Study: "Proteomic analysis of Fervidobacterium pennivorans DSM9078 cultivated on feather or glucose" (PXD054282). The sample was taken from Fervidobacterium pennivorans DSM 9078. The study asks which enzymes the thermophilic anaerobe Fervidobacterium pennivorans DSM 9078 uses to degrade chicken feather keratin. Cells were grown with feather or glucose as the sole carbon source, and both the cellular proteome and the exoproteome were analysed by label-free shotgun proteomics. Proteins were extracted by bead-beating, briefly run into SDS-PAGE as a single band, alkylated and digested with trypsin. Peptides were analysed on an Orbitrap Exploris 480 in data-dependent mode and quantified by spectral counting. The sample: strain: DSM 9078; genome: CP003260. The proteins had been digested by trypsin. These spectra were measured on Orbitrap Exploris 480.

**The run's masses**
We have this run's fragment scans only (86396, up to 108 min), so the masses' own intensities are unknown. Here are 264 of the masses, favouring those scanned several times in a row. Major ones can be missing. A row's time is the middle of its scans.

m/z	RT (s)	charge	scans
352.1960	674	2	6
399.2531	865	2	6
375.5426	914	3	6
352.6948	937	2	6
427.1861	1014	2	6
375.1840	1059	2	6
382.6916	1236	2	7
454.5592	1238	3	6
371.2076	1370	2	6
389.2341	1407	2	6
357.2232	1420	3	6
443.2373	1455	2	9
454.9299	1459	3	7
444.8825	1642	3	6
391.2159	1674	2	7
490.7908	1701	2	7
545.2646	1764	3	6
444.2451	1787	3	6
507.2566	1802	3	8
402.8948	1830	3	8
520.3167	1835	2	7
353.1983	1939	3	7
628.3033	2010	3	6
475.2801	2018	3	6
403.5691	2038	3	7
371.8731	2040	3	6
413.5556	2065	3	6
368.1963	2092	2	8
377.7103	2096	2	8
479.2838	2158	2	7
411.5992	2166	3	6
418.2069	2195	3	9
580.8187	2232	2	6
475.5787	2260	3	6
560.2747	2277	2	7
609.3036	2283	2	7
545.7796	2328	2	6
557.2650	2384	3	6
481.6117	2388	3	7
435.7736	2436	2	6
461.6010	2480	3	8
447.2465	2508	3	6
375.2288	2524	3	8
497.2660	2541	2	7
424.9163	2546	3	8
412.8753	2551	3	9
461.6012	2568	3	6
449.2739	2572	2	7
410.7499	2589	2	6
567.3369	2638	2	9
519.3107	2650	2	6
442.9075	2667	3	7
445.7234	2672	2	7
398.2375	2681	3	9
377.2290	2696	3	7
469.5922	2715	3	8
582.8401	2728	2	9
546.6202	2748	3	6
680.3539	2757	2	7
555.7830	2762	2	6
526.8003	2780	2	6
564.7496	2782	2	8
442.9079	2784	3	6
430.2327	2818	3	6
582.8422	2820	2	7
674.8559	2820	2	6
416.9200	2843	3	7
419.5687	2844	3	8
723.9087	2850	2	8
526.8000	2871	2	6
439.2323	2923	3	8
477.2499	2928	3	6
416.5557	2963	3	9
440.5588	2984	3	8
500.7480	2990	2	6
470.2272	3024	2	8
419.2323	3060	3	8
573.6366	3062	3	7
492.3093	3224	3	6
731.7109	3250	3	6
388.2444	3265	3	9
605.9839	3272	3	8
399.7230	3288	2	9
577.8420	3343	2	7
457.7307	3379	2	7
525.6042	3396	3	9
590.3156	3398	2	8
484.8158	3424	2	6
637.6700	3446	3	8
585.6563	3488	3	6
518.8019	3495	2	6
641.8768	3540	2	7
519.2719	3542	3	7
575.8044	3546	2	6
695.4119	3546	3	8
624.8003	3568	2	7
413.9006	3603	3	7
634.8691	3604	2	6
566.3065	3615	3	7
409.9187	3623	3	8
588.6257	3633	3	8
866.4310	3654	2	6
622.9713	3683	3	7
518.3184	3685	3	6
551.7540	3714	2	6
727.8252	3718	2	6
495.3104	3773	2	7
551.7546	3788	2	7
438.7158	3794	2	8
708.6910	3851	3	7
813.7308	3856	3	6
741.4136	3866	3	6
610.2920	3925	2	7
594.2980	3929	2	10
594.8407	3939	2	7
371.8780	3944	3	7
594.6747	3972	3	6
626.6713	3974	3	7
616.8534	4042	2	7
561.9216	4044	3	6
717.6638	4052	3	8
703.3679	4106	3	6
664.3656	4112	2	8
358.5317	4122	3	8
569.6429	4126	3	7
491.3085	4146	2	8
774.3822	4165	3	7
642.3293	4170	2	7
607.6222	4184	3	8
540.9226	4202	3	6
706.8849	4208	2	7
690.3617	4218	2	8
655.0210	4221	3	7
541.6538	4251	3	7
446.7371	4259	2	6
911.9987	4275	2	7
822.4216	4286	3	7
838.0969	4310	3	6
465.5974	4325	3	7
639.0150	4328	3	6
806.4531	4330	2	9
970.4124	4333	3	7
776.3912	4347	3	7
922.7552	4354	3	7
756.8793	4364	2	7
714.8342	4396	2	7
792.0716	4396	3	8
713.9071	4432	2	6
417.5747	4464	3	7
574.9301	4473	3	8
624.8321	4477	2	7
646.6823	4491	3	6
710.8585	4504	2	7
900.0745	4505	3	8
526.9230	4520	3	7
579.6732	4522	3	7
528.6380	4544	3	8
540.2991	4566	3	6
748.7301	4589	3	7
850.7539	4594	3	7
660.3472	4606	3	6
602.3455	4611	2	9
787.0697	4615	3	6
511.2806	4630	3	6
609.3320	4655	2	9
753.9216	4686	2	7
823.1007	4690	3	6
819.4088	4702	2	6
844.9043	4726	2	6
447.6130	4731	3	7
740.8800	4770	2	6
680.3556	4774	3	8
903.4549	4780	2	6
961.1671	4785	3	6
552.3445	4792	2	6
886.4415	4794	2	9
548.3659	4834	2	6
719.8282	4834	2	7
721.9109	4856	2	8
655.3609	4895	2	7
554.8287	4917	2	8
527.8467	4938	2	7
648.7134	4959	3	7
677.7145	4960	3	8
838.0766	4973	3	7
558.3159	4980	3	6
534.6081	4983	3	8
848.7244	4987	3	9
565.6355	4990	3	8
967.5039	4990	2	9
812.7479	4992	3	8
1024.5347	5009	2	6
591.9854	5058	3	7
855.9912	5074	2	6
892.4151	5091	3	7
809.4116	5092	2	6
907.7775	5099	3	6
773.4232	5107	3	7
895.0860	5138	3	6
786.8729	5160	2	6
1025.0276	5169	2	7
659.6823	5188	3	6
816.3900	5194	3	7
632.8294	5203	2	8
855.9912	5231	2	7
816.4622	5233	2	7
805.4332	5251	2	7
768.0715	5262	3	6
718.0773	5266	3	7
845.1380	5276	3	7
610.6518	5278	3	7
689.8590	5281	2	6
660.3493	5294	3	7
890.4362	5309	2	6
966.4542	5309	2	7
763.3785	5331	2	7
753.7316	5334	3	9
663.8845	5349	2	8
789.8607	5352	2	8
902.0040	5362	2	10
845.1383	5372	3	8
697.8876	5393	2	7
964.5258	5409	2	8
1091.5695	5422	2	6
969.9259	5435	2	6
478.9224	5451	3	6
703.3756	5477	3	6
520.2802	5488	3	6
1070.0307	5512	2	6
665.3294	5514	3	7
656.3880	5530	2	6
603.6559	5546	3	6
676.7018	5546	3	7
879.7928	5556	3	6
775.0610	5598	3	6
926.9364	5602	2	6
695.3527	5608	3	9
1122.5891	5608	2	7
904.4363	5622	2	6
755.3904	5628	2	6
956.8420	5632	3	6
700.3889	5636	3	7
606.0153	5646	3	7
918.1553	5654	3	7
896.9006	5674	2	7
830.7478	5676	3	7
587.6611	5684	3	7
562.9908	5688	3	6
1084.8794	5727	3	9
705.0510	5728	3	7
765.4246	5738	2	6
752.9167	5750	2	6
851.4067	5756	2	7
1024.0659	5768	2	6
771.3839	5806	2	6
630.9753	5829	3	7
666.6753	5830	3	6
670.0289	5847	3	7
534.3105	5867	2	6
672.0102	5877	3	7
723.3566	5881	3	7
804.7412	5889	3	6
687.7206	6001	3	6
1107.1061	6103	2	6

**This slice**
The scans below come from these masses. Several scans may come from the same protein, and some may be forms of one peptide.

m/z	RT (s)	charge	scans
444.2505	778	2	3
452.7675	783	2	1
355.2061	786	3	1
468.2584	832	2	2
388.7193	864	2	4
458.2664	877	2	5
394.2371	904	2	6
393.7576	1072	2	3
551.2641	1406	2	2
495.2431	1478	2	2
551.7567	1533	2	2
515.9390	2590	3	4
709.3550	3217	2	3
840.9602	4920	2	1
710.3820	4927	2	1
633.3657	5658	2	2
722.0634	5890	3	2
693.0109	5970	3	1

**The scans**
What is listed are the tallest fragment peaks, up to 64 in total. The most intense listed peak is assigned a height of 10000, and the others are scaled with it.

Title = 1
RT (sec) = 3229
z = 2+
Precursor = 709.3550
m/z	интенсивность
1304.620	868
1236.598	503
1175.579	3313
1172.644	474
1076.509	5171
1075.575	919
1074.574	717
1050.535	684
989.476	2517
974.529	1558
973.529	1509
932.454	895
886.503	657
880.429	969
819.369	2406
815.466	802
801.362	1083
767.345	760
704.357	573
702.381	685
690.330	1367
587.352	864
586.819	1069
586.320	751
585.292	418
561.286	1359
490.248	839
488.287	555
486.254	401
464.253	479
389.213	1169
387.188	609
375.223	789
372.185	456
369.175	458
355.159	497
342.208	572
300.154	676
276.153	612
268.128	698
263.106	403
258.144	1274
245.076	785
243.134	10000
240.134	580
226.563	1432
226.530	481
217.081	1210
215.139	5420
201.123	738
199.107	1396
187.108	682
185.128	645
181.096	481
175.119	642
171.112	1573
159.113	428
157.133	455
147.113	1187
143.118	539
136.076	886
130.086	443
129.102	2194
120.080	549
Best hit: IEVSGLEEADVEK
Confidence: 0.99
From: CRISPR system Cms protein Csm2 (Ferpe_1553, H9UDM7)
Annotated peaks:
| m/z | ion |
|---|---|
| 129.102 | y1-H2O |
| 130.086 | y1-NH3 |
| 143.118 | int. GL-CO |
| 147.113 | y1 |
| 159.113 | int. VS-CO |
| 171.112 | int. GL |
| 187.108 | int. VS |
| 215.139 | a2 |
| 243.134 | b2 |
| 258.144 | y2-H2O |
| 276.153 | y2 |
| 300.154 | int. GLE |
| 375.223 | y3 |
| 387.188 | int. SGLE |
| 486.254 | b5 |
| 490.248 | y4 |
| 561.286 | y5 |
| 690.330 | y6 |
| 801.362 | y7-H2O |
| 819.369 | y7 |
| 932.454 | y8 |
| 989.476 | y9 |
| 1076.509 | y10 |
| 1175.579 | y11 |
| 1304.620 | y12 |

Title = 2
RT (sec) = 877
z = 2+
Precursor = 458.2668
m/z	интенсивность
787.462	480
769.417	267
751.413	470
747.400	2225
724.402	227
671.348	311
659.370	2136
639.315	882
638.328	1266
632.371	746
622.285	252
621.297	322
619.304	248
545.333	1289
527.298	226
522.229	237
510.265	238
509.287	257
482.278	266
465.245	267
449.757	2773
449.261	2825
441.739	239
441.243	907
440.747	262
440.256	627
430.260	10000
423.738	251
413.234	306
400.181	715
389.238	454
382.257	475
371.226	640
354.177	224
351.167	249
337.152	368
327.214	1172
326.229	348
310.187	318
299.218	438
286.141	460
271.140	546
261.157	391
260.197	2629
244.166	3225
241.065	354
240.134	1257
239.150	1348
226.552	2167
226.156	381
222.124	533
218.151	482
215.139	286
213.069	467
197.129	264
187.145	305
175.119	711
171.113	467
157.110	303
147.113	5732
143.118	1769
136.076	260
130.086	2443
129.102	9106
Best hit: QKNGVEIK
Confidence: 0.95
From: CRISPR system Cms protein Csm2 (Ferpe_1553, H9UDM7)
Annotated peaks:
| m/z | ion |
|---|---|
| 129.102 | y1-H2O |
| 130.086 | y1-NH3 |
| 147.113 | y1 |
| 239.150 | b2-H2O |
| 240.134 | b2-NH3 |
| 260.197 | y2 |
| 271.140 | int. NGV |
| 286.141 | int. GVE |
| 354.177 | b3-NH3 |
| 371.226 | y3-H2O |
| 389.238 | y3 |
| 400.181 | int. NGVE |
| 449.261 | precursor-H2O++ |
| 449.757 | precursor-NH3++ |
| 509.287 | b5-H2O |
| 510.265 | b5-NH3 |
| 527.298 | b5 |
| 545.333 | y5 |
| 638.328 | b6-H2O |
| 639.315 | b6-NH3 |
| 659.370 | y6 |
| 751.413 | b7-H2O |
| 769.417 | b7 |
| 787.462 | y7 |

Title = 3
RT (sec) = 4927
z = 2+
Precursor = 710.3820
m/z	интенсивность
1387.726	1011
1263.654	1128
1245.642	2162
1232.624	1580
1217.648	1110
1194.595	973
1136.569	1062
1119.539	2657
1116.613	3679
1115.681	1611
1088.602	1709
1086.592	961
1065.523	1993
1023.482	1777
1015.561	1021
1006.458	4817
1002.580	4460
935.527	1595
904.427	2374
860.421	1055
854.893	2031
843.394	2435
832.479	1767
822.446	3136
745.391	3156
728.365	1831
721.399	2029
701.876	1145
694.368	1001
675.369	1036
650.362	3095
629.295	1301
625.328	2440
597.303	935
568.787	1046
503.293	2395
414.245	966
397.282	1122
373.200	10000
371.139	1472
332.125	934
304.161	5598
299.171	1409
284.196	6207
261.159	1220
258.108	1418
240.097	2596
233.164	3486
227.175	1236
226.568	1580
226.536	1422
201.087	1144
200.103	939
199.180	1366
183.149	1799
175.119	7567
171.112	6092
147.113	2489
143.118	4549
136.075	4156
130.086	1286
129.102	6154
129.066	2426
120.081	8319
Best hit: AVLLYDVGREER
Confidence: 0.99
From: CRISPR system Cms protein Csm2 (Ferpe_1553, H9UDM7)
Annotated peaks:
| m/z | ion |
|---|---|
| 136.075 | imm Y |
| 143.118 | a2 |
| 171.112 | b2 |
| 175.119 | y1 |
| 199.180 | int. LL-CO |
| 227.175 | int. LL |
| 284.196 | b3 |
| 304.161 | y2 |
| 373.200 | y6++ |
| 397.282 | b4 |
| 568.787 | y9++ |
| 625.328 | y10++ |
| 629.295 | y5-NH3 |
| 675.369 | b6 |
| 728.365 | y6-NH3 |
| 745.391 | y6 |
| 843.394 | y7-NH3 |
| 860.421 | y7 |
| 1006.458 | y8-NH3 |
| 1023.482 | y8 |
| 1088.602 | a10 |
| 1116.613 | b10 |
| 1119.539 | y9-NH3 |
| 1136.569 | y9 |
| 1217.648 | a11 |
| 1232.624 | y10-NH3 |
| 1245.642 | b11 |

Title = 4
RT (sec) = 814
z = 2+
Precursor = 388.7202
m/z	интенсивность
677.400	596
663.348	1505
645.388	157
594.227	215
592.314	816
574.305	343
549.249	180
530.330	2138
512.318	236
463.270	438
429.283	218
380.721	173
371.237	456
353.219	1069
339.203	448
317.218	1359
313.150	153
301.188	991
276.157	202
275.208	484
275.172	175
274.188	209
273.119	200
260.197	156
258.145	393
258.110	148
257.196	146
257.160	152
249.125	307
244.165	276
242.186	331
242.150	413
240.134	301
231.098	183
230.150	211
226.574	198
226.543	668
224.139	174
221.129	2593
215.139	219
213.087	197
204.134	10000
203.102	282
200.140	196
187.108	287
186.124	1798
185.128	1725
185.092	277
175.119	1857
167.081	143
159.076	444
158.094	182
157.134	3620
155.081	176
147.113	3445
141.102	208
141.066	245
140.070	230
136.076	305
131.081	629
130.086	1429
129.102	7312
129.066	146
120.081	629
Best hit: LAEGMKK
Confidence: 0.80
From: CRISPR system Cms protein Csm2 (Ferpe_1553, H9UDM7), if the peptide is right
Annotated peaks:
| m/z | ion |
|---|---|
| 129.102 | y1-H2O |
| 130.086 | y1-NH3 |
| 147.113 | y1 |
| 157.134 | a2 |
| 185.128 | b2 |
| 257.196 | y2-H2O |
| 258.110 | int. AEG |
| 275.208 | y2 |
| 463.270 | y4 |
| 574.305 | y5-H2O |
| 592.314 | y5 |
| 663.348 | y6 |

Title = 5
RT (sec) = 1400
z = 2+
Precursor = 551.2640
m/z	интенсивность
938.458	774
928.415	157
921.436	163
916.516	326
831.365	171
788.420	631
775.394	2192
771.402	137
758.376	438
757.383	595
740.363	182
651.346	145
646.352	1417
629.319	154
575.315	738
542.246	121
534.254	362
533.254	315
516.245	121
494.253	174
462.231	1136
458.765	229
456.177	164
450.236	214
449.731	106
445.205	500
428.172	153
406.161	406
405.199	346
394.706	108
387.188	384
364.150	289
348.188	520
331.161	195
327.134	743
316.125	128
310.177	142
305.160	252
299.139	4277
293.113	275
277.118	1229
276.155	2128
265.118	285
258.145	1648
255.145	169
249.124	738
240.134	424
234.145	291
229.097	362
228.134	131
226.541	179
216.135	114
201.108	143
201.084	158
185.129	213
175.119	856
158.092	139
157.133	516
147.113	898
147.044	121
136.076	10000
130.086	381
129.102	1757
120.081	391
Best hit: YYEAINNSK
Confidence: 0.99
From: CRISPR system Cms protein Csm2 (Ferpe_1553, H9UDM7)
Annotated peaks:
| m/z | ion |
|---|---|
| 129.102 | y1-H2O |
| 130.086 | y1-NH3 |
| 136.076 | imm Y |
| 147.113 | y1 |
| 157.133 | int. AI-CO |
| 185.129 | int. AI |
| 216.135 | y2-H2O |
| 228.134 | int. IN |
| 234.145 | y2 |
| 265.118 | int. YE-CO |
| 293.113 | int. YE |
| 299.139 | a2 |
| 316.125 | int. NNS |
| 327.134 | b2 |
| 331.161 | y3-NH3 |
| 348.188 | y3 |
| 364.150 | int. YEA |
| 445.205 | y4-NH3 |
| 456.177 | b3 |
| 462.231 | y4 |
| 575.315 | y5 |
| 629.319 | y6-NH3 |
| 646.352 | y6 |
| 757.383 | y7-H2O |
| 775.394 | y7 |
| 921.436 | y8-NH3 |
| 938.458 | y8 |

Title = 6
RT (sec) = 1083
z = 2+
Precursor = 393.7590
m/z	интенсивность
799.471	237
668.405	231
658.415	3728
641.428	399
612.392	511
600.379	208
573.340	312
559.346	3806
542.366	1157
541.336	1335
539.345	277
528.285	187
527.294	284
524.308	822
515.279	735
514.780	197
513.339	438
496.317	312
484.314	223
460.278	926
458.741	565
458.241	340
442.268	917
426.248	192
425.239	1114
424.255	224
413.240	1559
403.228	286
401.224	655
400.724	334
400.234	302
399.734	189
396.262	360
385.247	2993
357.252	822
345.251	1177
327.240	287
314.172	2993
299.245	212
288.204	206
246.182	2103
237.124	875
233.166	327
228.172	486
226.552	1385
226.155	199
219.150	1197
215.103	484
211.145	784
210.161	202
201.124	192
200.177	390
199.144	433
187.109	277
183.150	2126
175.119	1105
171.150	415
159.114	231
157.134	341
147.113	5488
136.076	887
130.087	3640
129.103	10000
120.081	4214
Best hit: KVVDVVK
Confidence: 0.99
From: CRISPR system Cms protein Csm2 (Ferpe_1553, H9UDM7)
Annotated peaks:
| m/z | ion |
|---|---|
| 129.103 | y1-H2O |
| 130.087 | y1-NH3 |
| 147.113 | y1 |
| 171.150 | int. VV-CO |
| 187.109 | int. VD-CO |
| 199.144 | int. VV |
| 200.177 | a2 |
| 210.161 | b2-H2O |
| 211.145 | b2-NH3 |
| 215.103 | int. VD |
| 228.172 | b2 |
| 246.182 | y2 |
| 299.245 | a3 |
| 314.172 | int. VVD |
| 327.240 | b3 |
| 345.251 | y3 |
| 385.247 | precursor-NH3++ |
| 413.240 | int. VVDV |
| 424.255 | b4-H2O |
| 425.239 | b4-NH3 |
| 442.268 | b4 |
| 460.278 | y4 |
| 513.339 | a5 |
| 524.308 | b5-NH3 |
| 541.336 | b5 |
| 559.346 | y5 |
| 658.415 | y6 |

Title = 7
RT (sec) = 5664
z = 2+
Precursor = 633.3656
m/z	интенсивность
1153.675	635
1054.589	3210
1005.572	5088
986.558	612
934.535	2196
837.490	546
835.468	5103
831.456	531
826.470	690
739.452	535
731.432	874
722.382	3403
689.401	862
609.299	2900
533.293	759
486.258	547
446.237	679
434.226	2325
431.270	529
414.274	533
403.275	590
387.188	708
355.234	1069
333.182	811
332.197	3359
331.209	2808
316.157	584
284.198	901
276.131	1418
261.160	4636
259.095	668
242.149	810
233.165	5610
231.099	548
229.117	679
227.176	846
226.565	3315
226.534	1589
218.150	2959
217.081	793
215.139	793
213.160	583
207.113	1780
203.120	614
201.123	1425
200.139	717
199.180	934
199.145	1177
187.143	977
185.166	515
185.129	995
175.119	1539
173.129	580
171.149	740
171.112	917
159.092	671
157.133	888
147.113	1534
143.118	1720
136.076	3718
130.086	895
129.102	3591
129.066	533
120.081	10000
Best hit: FLAVLLYDVGR
Confidence: 0.99
From: CRISPR system Cms protein Csm2 (Ferpe_1553, H9UDM7)
Annotated peaks:
| m/z | ion |
|---|---|
| 120.081 | imm F |
| 136.076 | imm Y |
| 143.118 | int. AV-CO |
| 157.133 | int. LA-CO |
| 171.112 | int. AV |
| 175.119 | y1 |
| 185.129 | int. LA |
| 185.166 | int. VL-CO |
| 199.180 | int. LL-CO |
| 213.160 | int. VL |
| 227.176 | int. LL |
| 233.165 | a2 |
| 261.160 | b2 |
| 284.198 | int. LAV |
| 331.209 | y3 |
| 332.197 | b3 |
| 431.270 | b4 |
| 446.237 | y4 |
| 609.299 | y5 |
| 722.382 | y6 |
| 835.468 | y7 |
| 934.535 | y8 |
| 1005.572 | y9 |

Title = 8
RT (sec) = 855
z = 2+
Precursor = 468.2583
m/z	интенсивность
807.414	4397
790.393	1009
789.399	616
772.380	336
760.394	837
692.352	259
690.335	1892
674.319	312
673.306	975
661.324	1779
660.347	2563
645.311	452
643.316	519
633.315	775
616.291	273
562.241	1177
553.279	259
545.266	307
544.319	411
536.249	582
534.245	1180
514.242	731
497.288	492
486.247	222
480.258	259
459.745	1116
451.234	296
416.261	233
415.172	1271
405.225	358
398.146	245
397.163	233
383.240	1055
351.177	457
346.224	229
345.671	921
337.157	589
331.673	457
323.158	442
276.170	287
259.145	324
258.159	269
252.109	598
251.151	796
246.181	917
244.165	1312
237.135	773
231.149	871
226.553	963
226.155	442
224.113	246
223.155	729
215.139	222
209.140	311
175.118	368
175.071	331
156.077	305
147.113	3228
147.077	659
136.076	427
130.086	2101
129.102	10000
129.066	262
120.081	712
Best hit: KFYNHVK
Confidence: 0.99
From: CRISPR system Cms protein Csm2 (Ferpe_1553, H9UDM7)
Annotated peaks:
| m/z | ion |
|---|---|
| 120.081 | imm F |
| 129.102 | y1-H2O |
| 130.086 | y1-NH3 |
| 136.076 | imm Y |
| 147.113 | y1 |
| 209.140 | int. HV-CO |
| 224.113 | int. NH-CO |
| 237.135 | int. HV |
| 246.181 | y2 |
| 252.109 | int. NH |
| 258.159 | b2-H2O |
| 259.145 | b2-NH3 |
| 276.170 | b2 |
| 337.157 | b5-NH3++ |
| 345.671 | b5++ |
| 351.177 | int. NHV |
| 383.240 | y3 |
| 415.172 | int. YNH |
| 459.745 | precursor-NH3++ |
| 480.258 | y4-NH3 |
| 497.288 | y4 |
| 514.242 | int. YNHV |
| 536.249 | b4-NH3 |
| 553.279 | b4 |
| 562.241 | int. FYNH |
| 643.316 | y5-NH3 |
| 660.347 | y5 |
| 673.306 | b5-NH3 |
| 690.335 | b5 |
| 772.380 | b6-NH3 |
| 789.399 | b6 |
| 790.393 | y6-NH3 |
| 807.414 | y6 |

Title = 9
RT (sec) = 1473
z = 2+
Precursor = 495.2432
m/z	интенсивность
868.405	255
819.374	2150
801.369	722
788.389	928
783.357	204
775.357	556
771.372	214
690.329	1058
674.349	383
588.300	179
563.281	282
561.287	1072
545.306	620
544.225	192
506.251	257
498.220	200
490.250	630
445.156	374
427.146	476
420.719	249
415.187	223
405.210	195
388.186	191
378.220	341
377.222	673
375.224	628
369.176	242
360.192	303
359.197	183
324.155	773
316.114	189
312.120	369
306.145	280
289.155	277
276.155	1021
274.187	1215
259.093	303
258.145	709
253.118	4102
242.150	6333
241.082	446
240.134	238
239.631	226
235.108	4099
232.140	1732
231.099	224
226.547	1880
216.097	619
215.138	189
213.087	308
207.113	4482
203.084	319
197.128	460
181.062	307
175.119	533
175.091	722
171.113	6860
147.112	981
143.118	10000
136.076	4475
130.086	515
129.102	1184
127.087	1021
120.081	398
Against scan 1, the neutral mass is about 428.22 Da lighter. Shared peaks include scan 1's y1, y2, y3, y4, y5, y6 and y7.
Best hit: GLEEADVEK
Confidence: 0.99
From: CRISPR system Cms protein Csm2 (Ferpe_1553, H9UDM7)
Annotated peaks:
| m/z | ion |
|---|---|
| 129.102 | y1-H2O |
| 130.086 | y1-NH3 |
| 143.118 | a2 |
| 147.112 | y1 |
| 171.113 | b2 |
| 258.145 | y2-H2O |
| 276.155 | y2 |
| 316.114 | int. EAD |
| 375.224 | y3 |
| 445.156 | int. EEAD |
| 490.250 | y4 |
| 561.287 | y5 |
| 690.329 | y6 |
| 801.369 | y7-H2O |
| 819.374 | y7 |

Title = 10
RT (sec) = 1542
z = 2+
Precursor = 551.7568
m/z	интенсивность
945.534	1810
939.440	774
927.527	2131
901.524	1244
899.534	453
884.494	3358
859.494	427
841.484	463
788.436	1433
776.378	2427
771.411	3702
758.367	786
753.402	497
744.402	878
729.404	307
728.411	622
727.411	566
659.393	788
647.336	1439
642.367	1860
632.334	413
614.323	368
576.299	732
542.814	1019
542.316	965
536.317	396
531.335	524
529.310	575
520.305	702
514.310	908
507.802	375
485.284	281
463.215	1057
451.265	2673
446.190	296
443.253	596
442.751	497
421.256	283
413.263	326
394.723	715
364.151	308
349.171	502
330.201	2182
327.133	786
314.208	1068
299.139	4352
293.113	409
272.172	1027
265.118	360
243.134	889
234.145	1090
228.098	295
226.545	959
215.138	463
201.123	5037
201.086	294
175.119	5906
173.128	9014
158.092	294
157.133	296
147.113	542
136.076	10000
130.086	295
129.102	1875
Relative to scan 5, this peptide measures about 0.99 Da heavier. Recurring here: scan 5's b2, y1 and y2. Shifted by that mass: scan 5's y3 to 349.171, y4 to 463.215, y5 to 576.299, y6 to 647.336, y7 to 776.378.
Best hit: YYEAINN[Deamidated]SK
Confidence: 0.95
From: CRISPR system Cms protein Csm2 (Ferpe_1553, H9UDM7)
Annotated peaks:
| m/z | ion |
|---|---|
| 129.102 | y1-H2O |
| 130.086 | y1-NH3 |
| 136.076 | imm Y |
| 147.113 | y1 |
| 234.145 | y2 |
| 299.139 | a2 |
| 327.133 | b2 |
| 349.171 | y3 |
| 364.151 | int. YEA |
| 446.190 | y4-NH3 |
| 463.215 | y4 |
| 576.299 | y5 |
| 647.336 | y6 |
| 758.367 | y7-H2O |
| 776.378 | y7 |
| 939.440 | y8 |

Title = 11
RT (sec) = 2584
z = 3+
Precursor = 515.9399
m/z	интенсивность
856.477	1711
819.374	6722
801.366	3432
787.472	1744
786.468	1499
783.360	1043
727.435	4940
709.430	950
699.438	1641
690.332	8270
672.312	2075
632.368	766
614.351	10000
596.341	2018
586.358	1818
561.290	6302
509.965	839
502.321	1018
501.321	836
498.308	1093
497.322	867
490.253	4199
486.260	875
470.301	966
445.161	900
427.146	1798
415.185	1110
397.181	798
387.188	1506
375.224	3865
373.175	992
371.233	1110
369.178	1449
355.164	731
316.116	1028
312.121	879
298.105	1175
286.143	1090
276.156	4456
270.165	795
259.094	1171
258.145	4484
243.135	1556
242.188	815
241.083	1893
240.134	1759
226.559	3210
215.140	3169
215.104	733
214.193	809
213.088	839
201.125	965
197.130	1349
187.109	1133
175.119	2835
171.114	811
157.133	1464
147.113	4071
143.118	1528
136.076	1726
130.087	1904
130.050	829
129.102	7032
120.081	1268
Against scan 1, the neutral mass is about 128.10 Da heavier. Recurring here: that scan's y1, y2, y3, y4, y5, y6 and y7. Moved by the same mass: that scan's b2 to 371.233 (b3 here), b5 to 614.351 (b6 here).
Best hit: KIEVSGLEEADVEK
Confidence: 0.99
From: CRISPR system Cms protein Csm2 (Ferpe_1553, H9UDM7)
Annotated peaks:
| m/z | ion |
|---|---|
| 129.102 | y1-H2O |
| 130.087 | y1-NH3 |
| 143.118 | int. GL-CO |
| 147.113 | y1 |
| 171.114 | int. GL |
| 187.109 | int. VS |
| 214.193 | a2 |
| 215.104 | int. DV |
| 215.140 | int. IE-CO |
| 241.083 | int. EE-H2O |
| 242.188 | b2 |
| 243.135 | int. IE |
| 258.145 | y2-H2O |
| 259.094 | int. EE |
| 270.165 | b5-H2O++ |
| 276.156 | y2 |
| 286.143 | int. ADV |
| 298.105 | int. EAD-H2O |
| 316.116 | int. EAD |
| 371.233 | b3 |
| 373.175 | int. EVSG |
| 375.224 | y3 |
| 387.188 | int. SGLE |
| 415.185 | int. EADV |
| 470.301 | b4 |
| 490.253 | y4 |
| 561.290 | y5 |
| 586.358 | a6 |
| 596.341 | b6-H2O |
| 614.351 | b6 |
| 690.332 | y6 |
| 699.438 | a7 |
| 709.430 | b7-H2O |
| 727.435 | b7 |
| 801.366 | y7-H2O |
| 819.374 | y7 |
| 856.477 | b8 |

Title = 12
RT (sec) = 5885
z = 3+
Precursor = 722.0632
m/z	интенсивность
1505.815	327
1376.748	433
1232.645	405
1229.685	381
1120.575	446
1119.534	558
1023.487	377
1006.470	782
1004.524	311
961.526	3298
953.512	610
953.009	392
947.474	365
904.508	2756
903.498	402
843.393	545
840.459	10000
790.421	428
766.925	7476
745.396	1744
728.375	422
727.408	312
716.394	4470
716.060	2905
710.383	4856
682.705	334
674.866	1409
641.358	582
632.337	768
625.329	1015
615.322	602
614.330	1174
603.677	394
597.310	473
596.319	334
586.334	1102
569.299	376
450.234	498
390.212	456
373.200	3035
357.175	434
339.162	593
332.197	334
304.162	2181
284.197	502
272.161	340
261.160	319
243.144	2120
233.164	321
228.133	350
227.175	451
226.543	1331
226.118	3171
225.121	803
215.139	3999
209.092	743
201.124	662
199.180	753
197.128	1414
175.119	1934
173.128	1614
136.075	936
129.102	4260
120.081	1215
Against scan 3, this peptide measures about 744.42 Da heavier. Shared peaks include scan 3's y1, y2, y6, y6++, y8 and y10++.
Best hit: ELNKFLAVLLYDVGREER
Confidence: 0.99
From: CRISPR system Cms protein Csm2 (Ferpe_1553, H9UDM7)
Annotated peaks:
| m/z | ion |
|---|---|
| 120.081 | imm F |
| 136.075 | imm Y |
| 175.119 | y1 |
| 199.180 | int. LL-CO |
| 215.139 | a2 |
| 225.121 | b2-H2O |
| 227.175 | int. LL |
| 228.133 | int. LN |
| 233.164 | int. FL-CO |
| 243.144 | int. NK |
| 261.160 | int. FL |
| 284.197 | int. LAV |
| 304.162 | y2 |
| 332.197 | int. FLA |
| 339.162 | b3-H2O |
| 357.175 | b3 |
| 373.200 | y6++ |
| 390.212 | int. NKF |
| 614.330 | b5-H2O |
| 625.329 | y10++ |
| 632.337 | b5 |
| 641.358 | y16+++ |
| 674.866 | y11++ |
| 710.383 | y12++ |
| 716.060 | precursor-H2O+++ |
| 716.394 | precursor-NH3+++ |
| 727.408 | b6-H2O |
| 728.375 | y6-NH3 |
| 745.396 | y6 |
| 766.925 | y13++ |
| 840.459 | y14++ |
| 843.393 | y7-NH3 |
| 904.508 | y15++ |
| 953.009 | y16-NH3++ |
| 953.512 | y16-NH3++ 13C |
| 961.526 | y16++ |
| 1006.470 | y8-NH3 |
| 1023.487 | y8 |
| 1119.534 | y9-NH3 |

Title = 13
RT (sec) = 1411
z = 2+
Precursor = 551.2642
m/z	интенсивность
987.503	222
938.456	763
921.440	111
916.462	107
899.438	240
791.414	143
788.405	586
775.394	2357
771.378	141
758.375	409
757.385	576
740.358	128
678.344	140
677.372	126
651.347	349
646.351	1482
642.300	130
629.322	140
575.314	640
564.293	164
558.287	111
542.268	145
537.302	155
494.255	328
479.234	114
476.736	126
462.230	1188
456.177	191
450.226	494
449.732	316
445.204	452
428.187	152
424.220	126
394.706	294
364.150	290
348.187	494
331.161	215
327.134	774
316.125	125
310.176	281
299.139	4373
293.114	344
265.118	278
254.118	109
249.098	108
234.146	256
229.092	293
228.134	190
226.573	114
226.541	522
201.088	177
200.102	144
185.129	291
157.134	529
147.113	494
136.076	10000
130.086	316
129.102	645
The same precursor as scan 5 and at about the same time. Shared peaks include that scan's y1, y2, y3, y4, y5, y6, y7 and y8.
Best hit: YYEAINNSK
Confidence: 0.99
From: CRISPR system Cms protein Csm2 (Ferpe_1553, H9UDM7)
Annotated peaks:
| m/z | ion |
|---|---|
| 129.102 | y1-H2O |
| 130.086 | y1-NH3 |
| 136.076 | imm Y |
| 147.113 | y1 |
| 157.134 | int. AI-CO |
| 185.129 | int. AI |
| 201.088 | int. EA |
| 228.134 | int. IN |
| 229.092 | int. NN |
| 234.146 | y2 |
| 265.118 | int. YE-CO |
| 293.114 | int. YE |
| 299.139 | a2 |
| 316.125 | int. NNS |
| 327.134 | b2 |
| 331.161 | y3-NH3 |
| 348.187 | y3 |
| 364.150 | int. YEA |
| 445.204 | y4-NH3 |
| 456.177 | b3 |
| 462.230 | y4 |
| 558.287 | y5-NH3 |
| 575.314 | y5 |
| 629.322 | y6-NH3 |
| 646.351 | y6 |
| 757.385 | y7-H2O |
| 758.375 | y7-NH3 |
| 775.394 | y7 |
| 938.456 | y8 |

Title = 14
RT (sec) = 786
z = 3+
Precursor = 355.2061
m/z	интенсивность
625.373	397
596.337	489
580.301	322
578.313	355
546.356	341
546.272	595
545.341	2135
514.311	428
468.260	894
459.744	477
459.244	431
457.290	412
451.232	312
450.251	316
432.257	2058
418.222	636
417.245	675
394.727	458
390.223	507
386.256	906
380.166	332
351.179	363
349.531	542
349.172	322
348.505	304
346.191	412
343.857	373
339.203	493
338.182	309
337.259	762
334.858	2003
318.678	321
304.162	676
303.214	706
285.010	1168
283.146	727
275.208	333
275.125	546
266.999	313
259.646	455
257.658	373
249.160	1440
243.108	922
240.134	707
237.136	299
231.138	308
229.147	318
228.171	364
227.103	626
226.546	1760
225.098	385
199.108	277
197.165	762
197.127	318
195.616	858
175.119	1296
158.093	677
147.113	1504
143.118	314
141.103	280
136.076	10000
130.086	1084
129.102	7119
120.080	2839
Best hit: KFYNHVKK
Confidence: 0.99
From: CRISPR system Cms protein Csm2 (Ferpe_1553, H9UDM7)
Annotated peaks:
| m/z | ion |
|---|---|
| 120.080 | imm F |
| 129.102 | y1-H2O |
| 130.086 | y1-NH3 |
| 136.076 | imm Y |
| 147.113 | y1 |
| 275.208 | y2 |
| 349.531 | precursor-NH3+++ |
| 351.179 | int. NHV |
| 394.727 | y6++ |
| 450.251 | b7-H2O++ |
| 459.244 | b7++ |
| 459.744 | y7-NH3++ |
| 468.260 | y7++ |
| 625.373 | y5 |

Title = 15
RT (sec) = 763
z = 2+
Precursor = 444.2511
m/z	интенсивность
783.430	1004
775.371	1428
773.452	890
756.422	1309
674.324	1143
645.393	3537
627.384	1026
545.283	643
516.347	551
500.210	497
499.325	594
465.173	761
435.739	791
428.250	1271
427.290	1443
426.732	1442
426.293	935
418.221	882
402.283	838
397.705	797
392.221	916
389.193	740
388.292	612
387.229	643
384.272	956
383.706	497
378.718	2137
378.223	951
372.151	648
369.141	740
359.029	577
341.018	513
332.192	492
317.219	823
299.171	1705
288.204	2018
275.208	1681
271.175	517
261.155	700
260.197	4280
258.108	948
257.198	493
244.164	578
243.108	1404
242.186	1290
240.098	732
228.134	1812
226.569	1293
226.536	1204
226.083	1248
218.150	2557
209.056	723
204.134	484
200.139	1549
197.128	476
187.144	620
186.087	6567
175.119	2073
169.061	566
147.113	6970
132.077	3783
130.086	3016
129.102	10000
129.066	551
Best hit: NQEQLKK
Confidence: 0.99
From: CRISPR system Cms protein Csm2 (Ferpe_1553, H9UDM7)
Annotated peaks:
| m/z | ion |
|---|---|
| 129.102 | y1-H2O |
| 130.086 | y1-NH3 |
| 147.113 | y1 |
| 226.083 | b2-NH3 |
| 243.108 | b2 |
| 257.198 | y2-H2O |
| 275.208 | y2 |
| 372.151 | b3 |
| 378.223 | y6-H2O++ |
| 378.718 | y6-NH3++ |
| 387.229 | y6++ |
| 388.292 | y3 |
| 435.739 | precursor-NH3++ |
| 499.325 | y4-NH3 |
| 500.210 | b4 |
| 516.347 | y4 |
| 627.384 | y5-H2O |
| 645.393 | y5 |
| 756.422 | y6-NH3 |
| 773.452 | y6 |

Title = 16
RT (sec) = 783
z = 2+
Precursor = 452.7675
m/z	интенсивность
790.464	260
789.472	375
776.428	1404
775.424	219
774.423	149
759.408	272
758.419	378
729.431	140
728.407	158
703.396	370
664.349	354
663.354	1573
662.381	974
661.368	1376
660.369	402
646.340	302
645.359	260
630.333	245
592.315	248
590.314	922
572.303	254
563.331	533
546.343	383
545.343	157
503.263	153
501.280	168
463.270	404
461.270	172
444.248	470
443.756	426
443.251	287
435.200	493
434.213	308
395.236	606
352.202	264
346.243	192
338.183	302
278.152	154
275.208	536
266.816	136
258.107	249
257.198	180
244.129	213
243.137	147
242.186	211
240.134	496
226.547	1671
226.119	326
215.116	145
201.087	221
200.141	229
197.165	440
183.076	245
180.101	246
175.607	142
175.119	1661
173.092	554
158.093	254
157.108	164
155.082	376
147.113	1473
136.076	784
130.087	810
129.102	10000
Best hit: KLAEGMKK
Confidence: 0.99
From: CRISPR system Cms protein Csm2 (Ferpe_1553, H9UDM7)
Annotated peaks:
| m/z | ion |
|---|---|
| 129.102 | y1-H2O |
| 130.087 | y1-NH3 |
| 147.113 | y1 |
| 242.186 | b2 |
| 257.198 | y2-H2O |
| 258.107 | int. AEG |
| 275.208 | y2 |
| 443.756 | precursor-H2O++ |
| 444.248 | precursor-NH3++ |
| 463.270 | y4 |
| 592.315 | y5 |
| 630.333 | b6 |
| 663.354 | y6 |
| 758.419 | b7 |
| 759.408 | y7-NH3 |
| 776.428 | y7 |

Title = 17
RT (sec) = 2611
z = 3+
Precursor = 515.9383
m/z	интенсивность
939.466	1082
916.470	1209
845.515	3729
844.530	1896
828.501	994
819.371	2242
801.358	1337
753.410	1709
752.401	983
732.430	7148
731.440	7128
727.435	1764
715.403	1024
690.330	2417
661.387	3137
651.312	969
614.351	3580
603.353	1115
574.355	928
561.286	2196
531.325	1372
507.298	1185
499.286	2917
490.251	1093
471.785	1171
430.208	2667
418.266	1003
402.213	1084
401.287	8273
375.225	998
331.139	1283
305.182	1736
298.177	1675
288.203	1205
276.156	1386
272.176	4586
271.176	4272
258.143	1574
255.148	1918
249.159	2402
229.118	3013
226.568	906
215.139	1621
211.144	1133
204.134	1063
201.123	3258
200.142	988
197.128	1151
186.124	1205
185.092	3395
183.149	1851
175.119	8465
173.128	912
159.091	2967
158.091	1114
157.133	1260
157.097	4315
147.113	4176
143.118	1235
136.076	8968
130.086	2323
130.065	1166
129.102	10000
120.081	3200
The same precursor as scan 11 and at about the same time. Recurring here: scan 11's b7, y1, y2, y3, y4, y5, y6 and y7.
Best hit: KIEVSGLEEADVEK
Confidence: 0.99
From: CRISPR system Cms protein Csm2 (Ferpe_1553, H9UDM7)
Annotated peaks:
| m/z | ion |
|---|---|
| 129.102 | y1-H2O |
| 130.086 | y1-NH3 |
| 147.113 | y1 |
| 258.143 | y2-H2O |
| 276.156 | y2 |
| 375.225 | y3 |
| 490.251 | y4 |
| 561.286 | y5 |
| 614.351 | b6 |
| 690.330 | y6 |
| 727.435 | b7 |
| 801.358 | y7-H2O |
| 819.371 | y7 |

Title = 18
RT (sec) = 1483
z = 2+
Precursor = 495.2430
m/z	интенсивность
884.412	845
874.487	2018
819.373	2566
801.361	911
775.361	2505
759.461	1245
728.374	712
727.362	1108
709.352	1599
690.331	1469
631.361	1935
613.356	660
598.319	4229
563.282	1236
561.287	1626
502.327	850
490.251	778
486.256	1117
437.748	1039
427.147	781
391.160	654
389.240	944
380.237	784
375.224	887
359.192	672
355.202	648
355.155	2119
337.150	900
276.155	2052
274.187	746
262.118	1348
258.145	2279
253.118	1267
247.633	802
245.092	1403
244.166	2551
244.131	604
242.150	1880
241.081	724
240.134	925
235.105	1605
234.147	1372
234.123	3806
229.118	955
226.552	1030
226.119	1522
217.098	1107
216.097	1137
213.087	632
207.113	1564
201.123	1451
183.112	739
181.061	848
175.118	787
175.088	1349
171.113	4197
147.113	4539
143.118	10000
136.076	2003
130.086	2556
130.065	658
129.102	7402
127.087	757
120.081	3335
The same precursor as scan 9 and at about the same time. The peaks in common include that scan's b2, y1, y2, y3, y4, y5, y6 and y7.
Best hit: GLEEADVEK
Confidence: 0.99
From: CRISPR system Cms protein Csm2 (Ferpe_1553, H9UDM7)
Annotated peaks:
| m/z | ion |
|---|---|
| 129.102 | y1-H2O |
| 130.086 | y1-NH3 |
| 143.118 | a2 |
| 147.113 | y1 |
| 171.113 | b2 |
| 258.145 | y2-H2O |
| 276.155 | y2 |
| 375.224 | y3 |
| 490.251 | y4 |
| 561.287 | y5 |
| 690.331 | y6 |
| 801.361 | y7-H2O |
| 819.373 | y7 |

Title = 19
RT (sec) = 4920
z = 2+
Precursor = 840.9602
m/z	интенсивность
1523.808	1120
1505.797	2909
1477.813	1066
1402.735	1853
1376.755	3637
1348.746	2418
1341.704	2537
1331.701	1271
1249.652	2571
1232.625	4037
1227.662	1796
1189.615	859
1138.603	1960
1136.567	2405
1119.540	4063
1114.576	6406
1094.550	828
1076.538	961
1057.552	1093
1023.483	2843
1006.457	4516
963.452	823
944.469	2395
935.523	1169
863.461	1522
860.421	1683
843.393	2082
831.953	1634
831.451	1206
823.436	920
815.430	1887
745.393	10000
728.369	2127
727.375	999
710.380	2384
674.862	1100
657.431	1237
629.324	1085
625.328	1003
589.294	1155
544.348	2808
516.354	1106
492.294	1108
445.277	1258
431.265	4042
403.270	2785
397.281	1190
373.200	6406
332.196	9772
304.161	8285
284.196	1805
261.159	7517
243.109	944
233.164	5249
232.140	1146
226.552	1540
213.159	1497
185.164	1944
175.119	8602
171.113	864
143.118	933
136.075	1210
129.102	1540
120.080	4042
Best hit: FLAVLLYDVGREER isolated at M+1
Confidence: 0.99
From: CRISPR system Cms protein Csm2 (Ferpe_1553, H9UDM7)
Annotated peaks:
| m/z | ion |
|---|---|
| 120.080 | imm F |
| 136.075 | imm Y |
| 143.118 | int. AV-CO |
| 171.113 | int. AV |
| 175.119 | y1 |
| 185.164 | int. VL-CO |
| 213.159 | int. VL |
| 233.164 | a2 |
| 261.159 | b2 |
| 284.196 | int. LAV |
| 304.161 | y2 |
| 332.196 | b3 |
| 397.281 | int. LAVL |
| 403.270 | a4 |
| 431.265 | b4 |
| 516.354 | a5 |
| 544.348 | b5 |
| 625.328 | y10++ |
| 657.431 | b6 |
| 674.862 | y11++ |
| 710.380 | y12++ |
| 728.369 | y6-NH3 |
| 745.393 | y6 |
| 831.451 | precursor-H2O++ |
| 831.953 | precursor-H2O++ 13C |
| 843.393 | y7-NH3 |
| 860.421 | y7 |
| 935.523 | b8 |
| 1006.457 | y8-NH3 |
| 1023.483 | y8 |
| 1119.540 | y9-NH3 |
| 1136.567 | y9 |
| 1232.625 | y10-NH3 |
| 1249.652 | y10 |
| 1331.701 | y11-NH3 |
| 1376.755 | b12 |
| 1402.735 | y12-NH3 |
| 1505.797 | b13 |

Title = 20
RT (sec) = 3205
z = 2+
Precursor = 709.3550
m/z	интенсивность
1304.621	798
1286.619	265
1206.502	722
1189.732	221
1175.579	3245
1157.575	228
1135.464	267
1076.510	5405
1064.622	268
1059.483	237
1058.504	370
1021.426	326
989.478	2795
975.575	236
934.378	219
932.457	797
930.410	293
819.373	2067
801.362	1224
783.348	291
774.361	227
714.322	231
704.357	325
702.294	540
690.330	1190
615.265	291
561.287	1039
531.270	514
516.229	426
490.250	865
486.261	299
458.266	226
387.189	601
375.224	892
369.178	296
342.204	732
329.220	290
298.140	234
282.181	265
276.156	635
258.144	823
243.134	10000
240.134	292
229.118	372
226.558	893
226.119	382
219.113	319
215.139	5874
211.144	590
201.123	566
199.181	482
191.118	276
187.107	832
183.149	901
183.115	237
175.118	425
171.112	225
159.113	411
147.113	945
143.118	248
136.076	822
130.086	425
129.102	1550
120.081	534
The same precursor as scan 1 and at about the same time. Recurring here: scan 1's y5, y6, y7, y8, y9, y10, y11 and y12.
Best hit: IEVSGLEEADVEK
Confidence: 0.99
From: CRISPR system Cms protein Csm2 (Ferpe_1553, H9UDM7)
Annotated peaks:
| m/z | ion |
|---|---|
| 129.102 | y1-H2O |
| 130.086 | y1-NH3 |
| 143.118 | int. GL-CO |
| 147.113 | y1 |
| 159.113 | int. VS-CO |
| 171.112 | int. GL |
| 187.107 | int. VS |
| 201.123 | int. EV-CO |
| 215.139 | a2 |
| 229.118 | int. EV |
| 243.134 | b2 |
| 258.144 | y2-H2O |
| 276.156 | y2 |
| 342.204 | b3 |
| 375.224 | y3 |
| 387.189 | int. SGLE |
| 486.261 | b5 |
| 490.250 | y4 |
| 561.287 | y5 |
| 690.330 | y6 |
| 801.362 | y7-H2O |
| 819.373 | y7 |
| 932.457 | y8 |
| 989.478 | y9 |
| 1058.504 | y10-H2O |
| 1059.483 | y10-NH3 |
| 1076.510 | y10 |
| 1157.575 | y11-H2O |
| 1175.579 | y11 |
| 1286.619 | y12-H2O |
| 1304.621 | y12 |

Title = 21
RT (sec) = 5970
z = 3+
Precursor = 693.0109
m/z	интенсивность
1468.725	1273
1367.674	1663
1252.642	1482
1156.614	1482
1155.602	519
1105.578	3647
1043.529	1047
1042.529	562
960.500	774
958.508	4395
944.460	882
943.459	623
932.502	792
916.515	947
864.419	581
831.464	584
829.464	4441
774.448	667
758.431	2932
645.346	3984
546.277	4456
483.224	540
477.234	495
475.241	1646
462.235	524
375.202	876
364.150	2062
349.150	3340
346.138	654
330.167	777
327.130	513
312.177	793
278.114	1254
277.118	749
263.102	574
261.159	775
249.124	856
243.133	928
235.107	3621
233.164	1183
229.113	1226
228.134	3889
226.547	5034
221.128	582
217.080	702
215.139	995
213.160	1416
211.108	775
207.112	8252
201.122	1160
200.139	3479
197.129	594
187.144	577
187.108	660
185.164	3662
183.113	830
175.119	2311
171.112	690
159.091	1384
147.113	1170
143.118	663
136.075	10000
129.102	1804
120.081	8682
Best hit: AYNLFTDFFEALVAYHR
Confidence: 0.99
From: CRISPR system Cms protein Csm2 (Ferpe_1553, H9UDM7)
Annotated peaks:
| m/z | ion |
|---|---|
| 120.081 | imm F |
| 136.075 | imm Y |
| 143.118 | int. VA-CO |
| 171.112 | int. VA |
| 175.119 | y1 |
| 185.164 | int. LV-CO |
| 200.139 | int. NL-CO |
| 207.112 | a2 |
| 213.160 | int. LV |
| 217.080 | int. TD |
| 221.128 | int. FT-CO |
| 228.134 | int. NL |
| 233.164 | int. LF-CO |
| 235.107 | b2 |
| 249.124 | int. FT |
| 261.159 | int. LF |
| 263.102 | int. DF |
| 277.118 | int. FE |
| 278.114 | int. YN |
| 312.177 | y2 |
| 346.138 | int. FTD-H2O |
| 349.150 | b3 |
| 364.150 | int. FTD |
| 375.202 | int. NLF |
| 462.235 | b4 |
| 475.241 | y3 |
| 477.234 | int. LFTD |
| 546.277 | y4 |
| 645.346 | y5 |
| 758.431 | y6 |
| 829.464 | y7 |
| 958.508 | y8 |
| 1105.578 | y9 |
| 1252.642 | y10 |
| 1367.674 | y11 |
| 1468.725 | y12 |

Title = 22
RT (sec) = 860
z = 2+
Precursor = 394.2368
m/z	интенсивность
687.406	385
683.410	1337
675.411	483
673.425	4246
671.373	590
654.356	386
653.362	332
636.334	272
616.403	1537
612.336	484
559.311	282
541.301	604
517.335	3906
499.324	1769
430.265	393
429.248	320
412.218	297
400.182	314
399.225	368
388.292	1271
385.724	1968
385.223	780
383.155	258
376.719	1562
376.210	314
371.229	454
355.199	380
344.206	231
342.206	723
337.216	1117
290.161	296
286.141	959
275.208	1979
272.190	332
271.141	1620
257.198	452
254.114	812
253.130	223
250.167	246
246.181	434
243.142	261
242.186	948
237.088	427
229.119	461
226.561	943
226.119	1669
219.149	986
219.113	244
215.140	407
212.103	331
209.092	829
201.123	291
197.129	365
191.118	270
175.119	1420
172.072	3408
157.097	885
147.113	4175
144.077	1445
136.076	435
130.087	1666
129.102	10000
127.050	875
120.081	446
Best hit: NGVEIKK
Confidence: 0.99
From: CRISPR system Cms protein Csm2 (Ferpe_1553, H9UDM7)
Annotated peaks:
| m/z | ion |
|---|---|
| 129.102 | y1-H2O |
| 130.087 | y1-NH3 |
| 144.077 | a2 |
| 147.113 | y1 |
| 157.097 | int. GV |
| 172.072 | b2 |
| 201.123 | int. VE-CO |
| 229.119 | int. VE |
| 242.186 | int. IK |
| 243.142 | a3 |
| 250.167 | y4-H2O++ |
| 253.130 | b3-H2O |
| 254.114 | b3-NH3 |
| 257.198 | y2-H2O |
| 271.141 | b3 |
| 275.208 | y2 |
| 286.141 | int. GVE |
| 337.216 | y6++ |
| 371.229 | int. EIK |
| 383.155 | b4-NH3 |
| 385.724 | precursor-NH3++ |
| 388.292 | y3 |
| 399.225 | int. GVEI |
| 400.182 | b4 |
| 499.324 | y4-H2O |
| 517.335 | y4 |
| 616.403 | y5 |
| 673.425 | y6 |
Probably co-isolated: VKEPSVK (2+), giving y2 246.181, y4 430.265, b5 541.301, y5 559.311, y6 687.406

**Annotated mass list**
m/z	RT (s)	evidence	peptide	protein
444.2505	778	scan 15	NQEQLKK	CRISPR system Cms protein Csm2 (H9UDM7)
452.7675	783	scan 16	KLAEGMKK	CRISPR system Cms protein Csm2 (H9UDM7)
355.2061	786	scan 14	KFYNHVKK	CRISPR system Cms protein Csm2 (H9UDM7)
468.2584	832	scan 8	KFYNHVK	CRISPR system Cms protein Csm2 (H9UDM7)
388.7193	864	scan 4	LAEGMKK (uncertain)	CRISPR system Cms protein Csm2 (H9UDM7), if the peptide is right
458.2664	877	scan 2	QKNGVEIK	CRISPR system Cms protein Csm2 (H9UDM7)
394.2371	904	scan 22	NGVEIKK	CRISPR system Cms protein Csm2 (H9UDM7)
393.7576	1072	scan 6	KVVDVVK	CRISPR system Cms protein Csm2 (H9UDM7)
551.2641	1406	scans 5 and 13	YYEAINNSK	CRISPR system Cms protein Csm2 (H9UDM7)
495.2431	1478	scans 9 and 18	GLEEADVEK	CRISPR system Cms protein Csm2 (H9UDM7)
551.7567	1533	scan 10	YYEAINN[Deamidated]SK	CRISPR system Cms protein Csm2 (H9UDM7)
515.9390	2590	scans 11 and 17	KIEVSGLEEADVEK	CRISPR system Cms protein Csm2 (H9UDM7)
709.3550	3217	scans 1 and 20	IEVSGLEEADVEK	CRISPR system Cms protein Csm2 (H9UDM7)
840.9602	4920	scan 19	FLAVLLYDVGREER isolated at M+1	CRISPR system Cms protein Csm2 (H9UDM7)
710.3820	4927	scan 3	AVLLYDVGREER	CRISPR system Cms protein Csm2 (H9UDM7)
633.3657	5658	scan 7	FLAVLLYDVGR	CRISPR system Cms protein Csm2 (H9UDM7)
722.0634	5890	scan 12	ELNKFLAVLLYDVGREER	CRISPR system Cms protein Csm2 (H9UDM7)
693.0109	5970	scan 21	AYNLFTDFFEALVAYHR	CRISPR system Cms protein Csm2 (H9UDM7)

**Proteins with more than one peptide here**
- Scans 1, 2, 3, 5, 6, 7, 8, 9, 10, 11, 12, 13, 14, 15, 16, 17, 18, 19, 20, 21 and 22: 16 peptides of CRISPR system Cms protein Csm2 (Ferpe_1553, H9UDM7). These scans cover residues 57-77 and 82-154 of its 156 residues. Scan 4 may belong here too.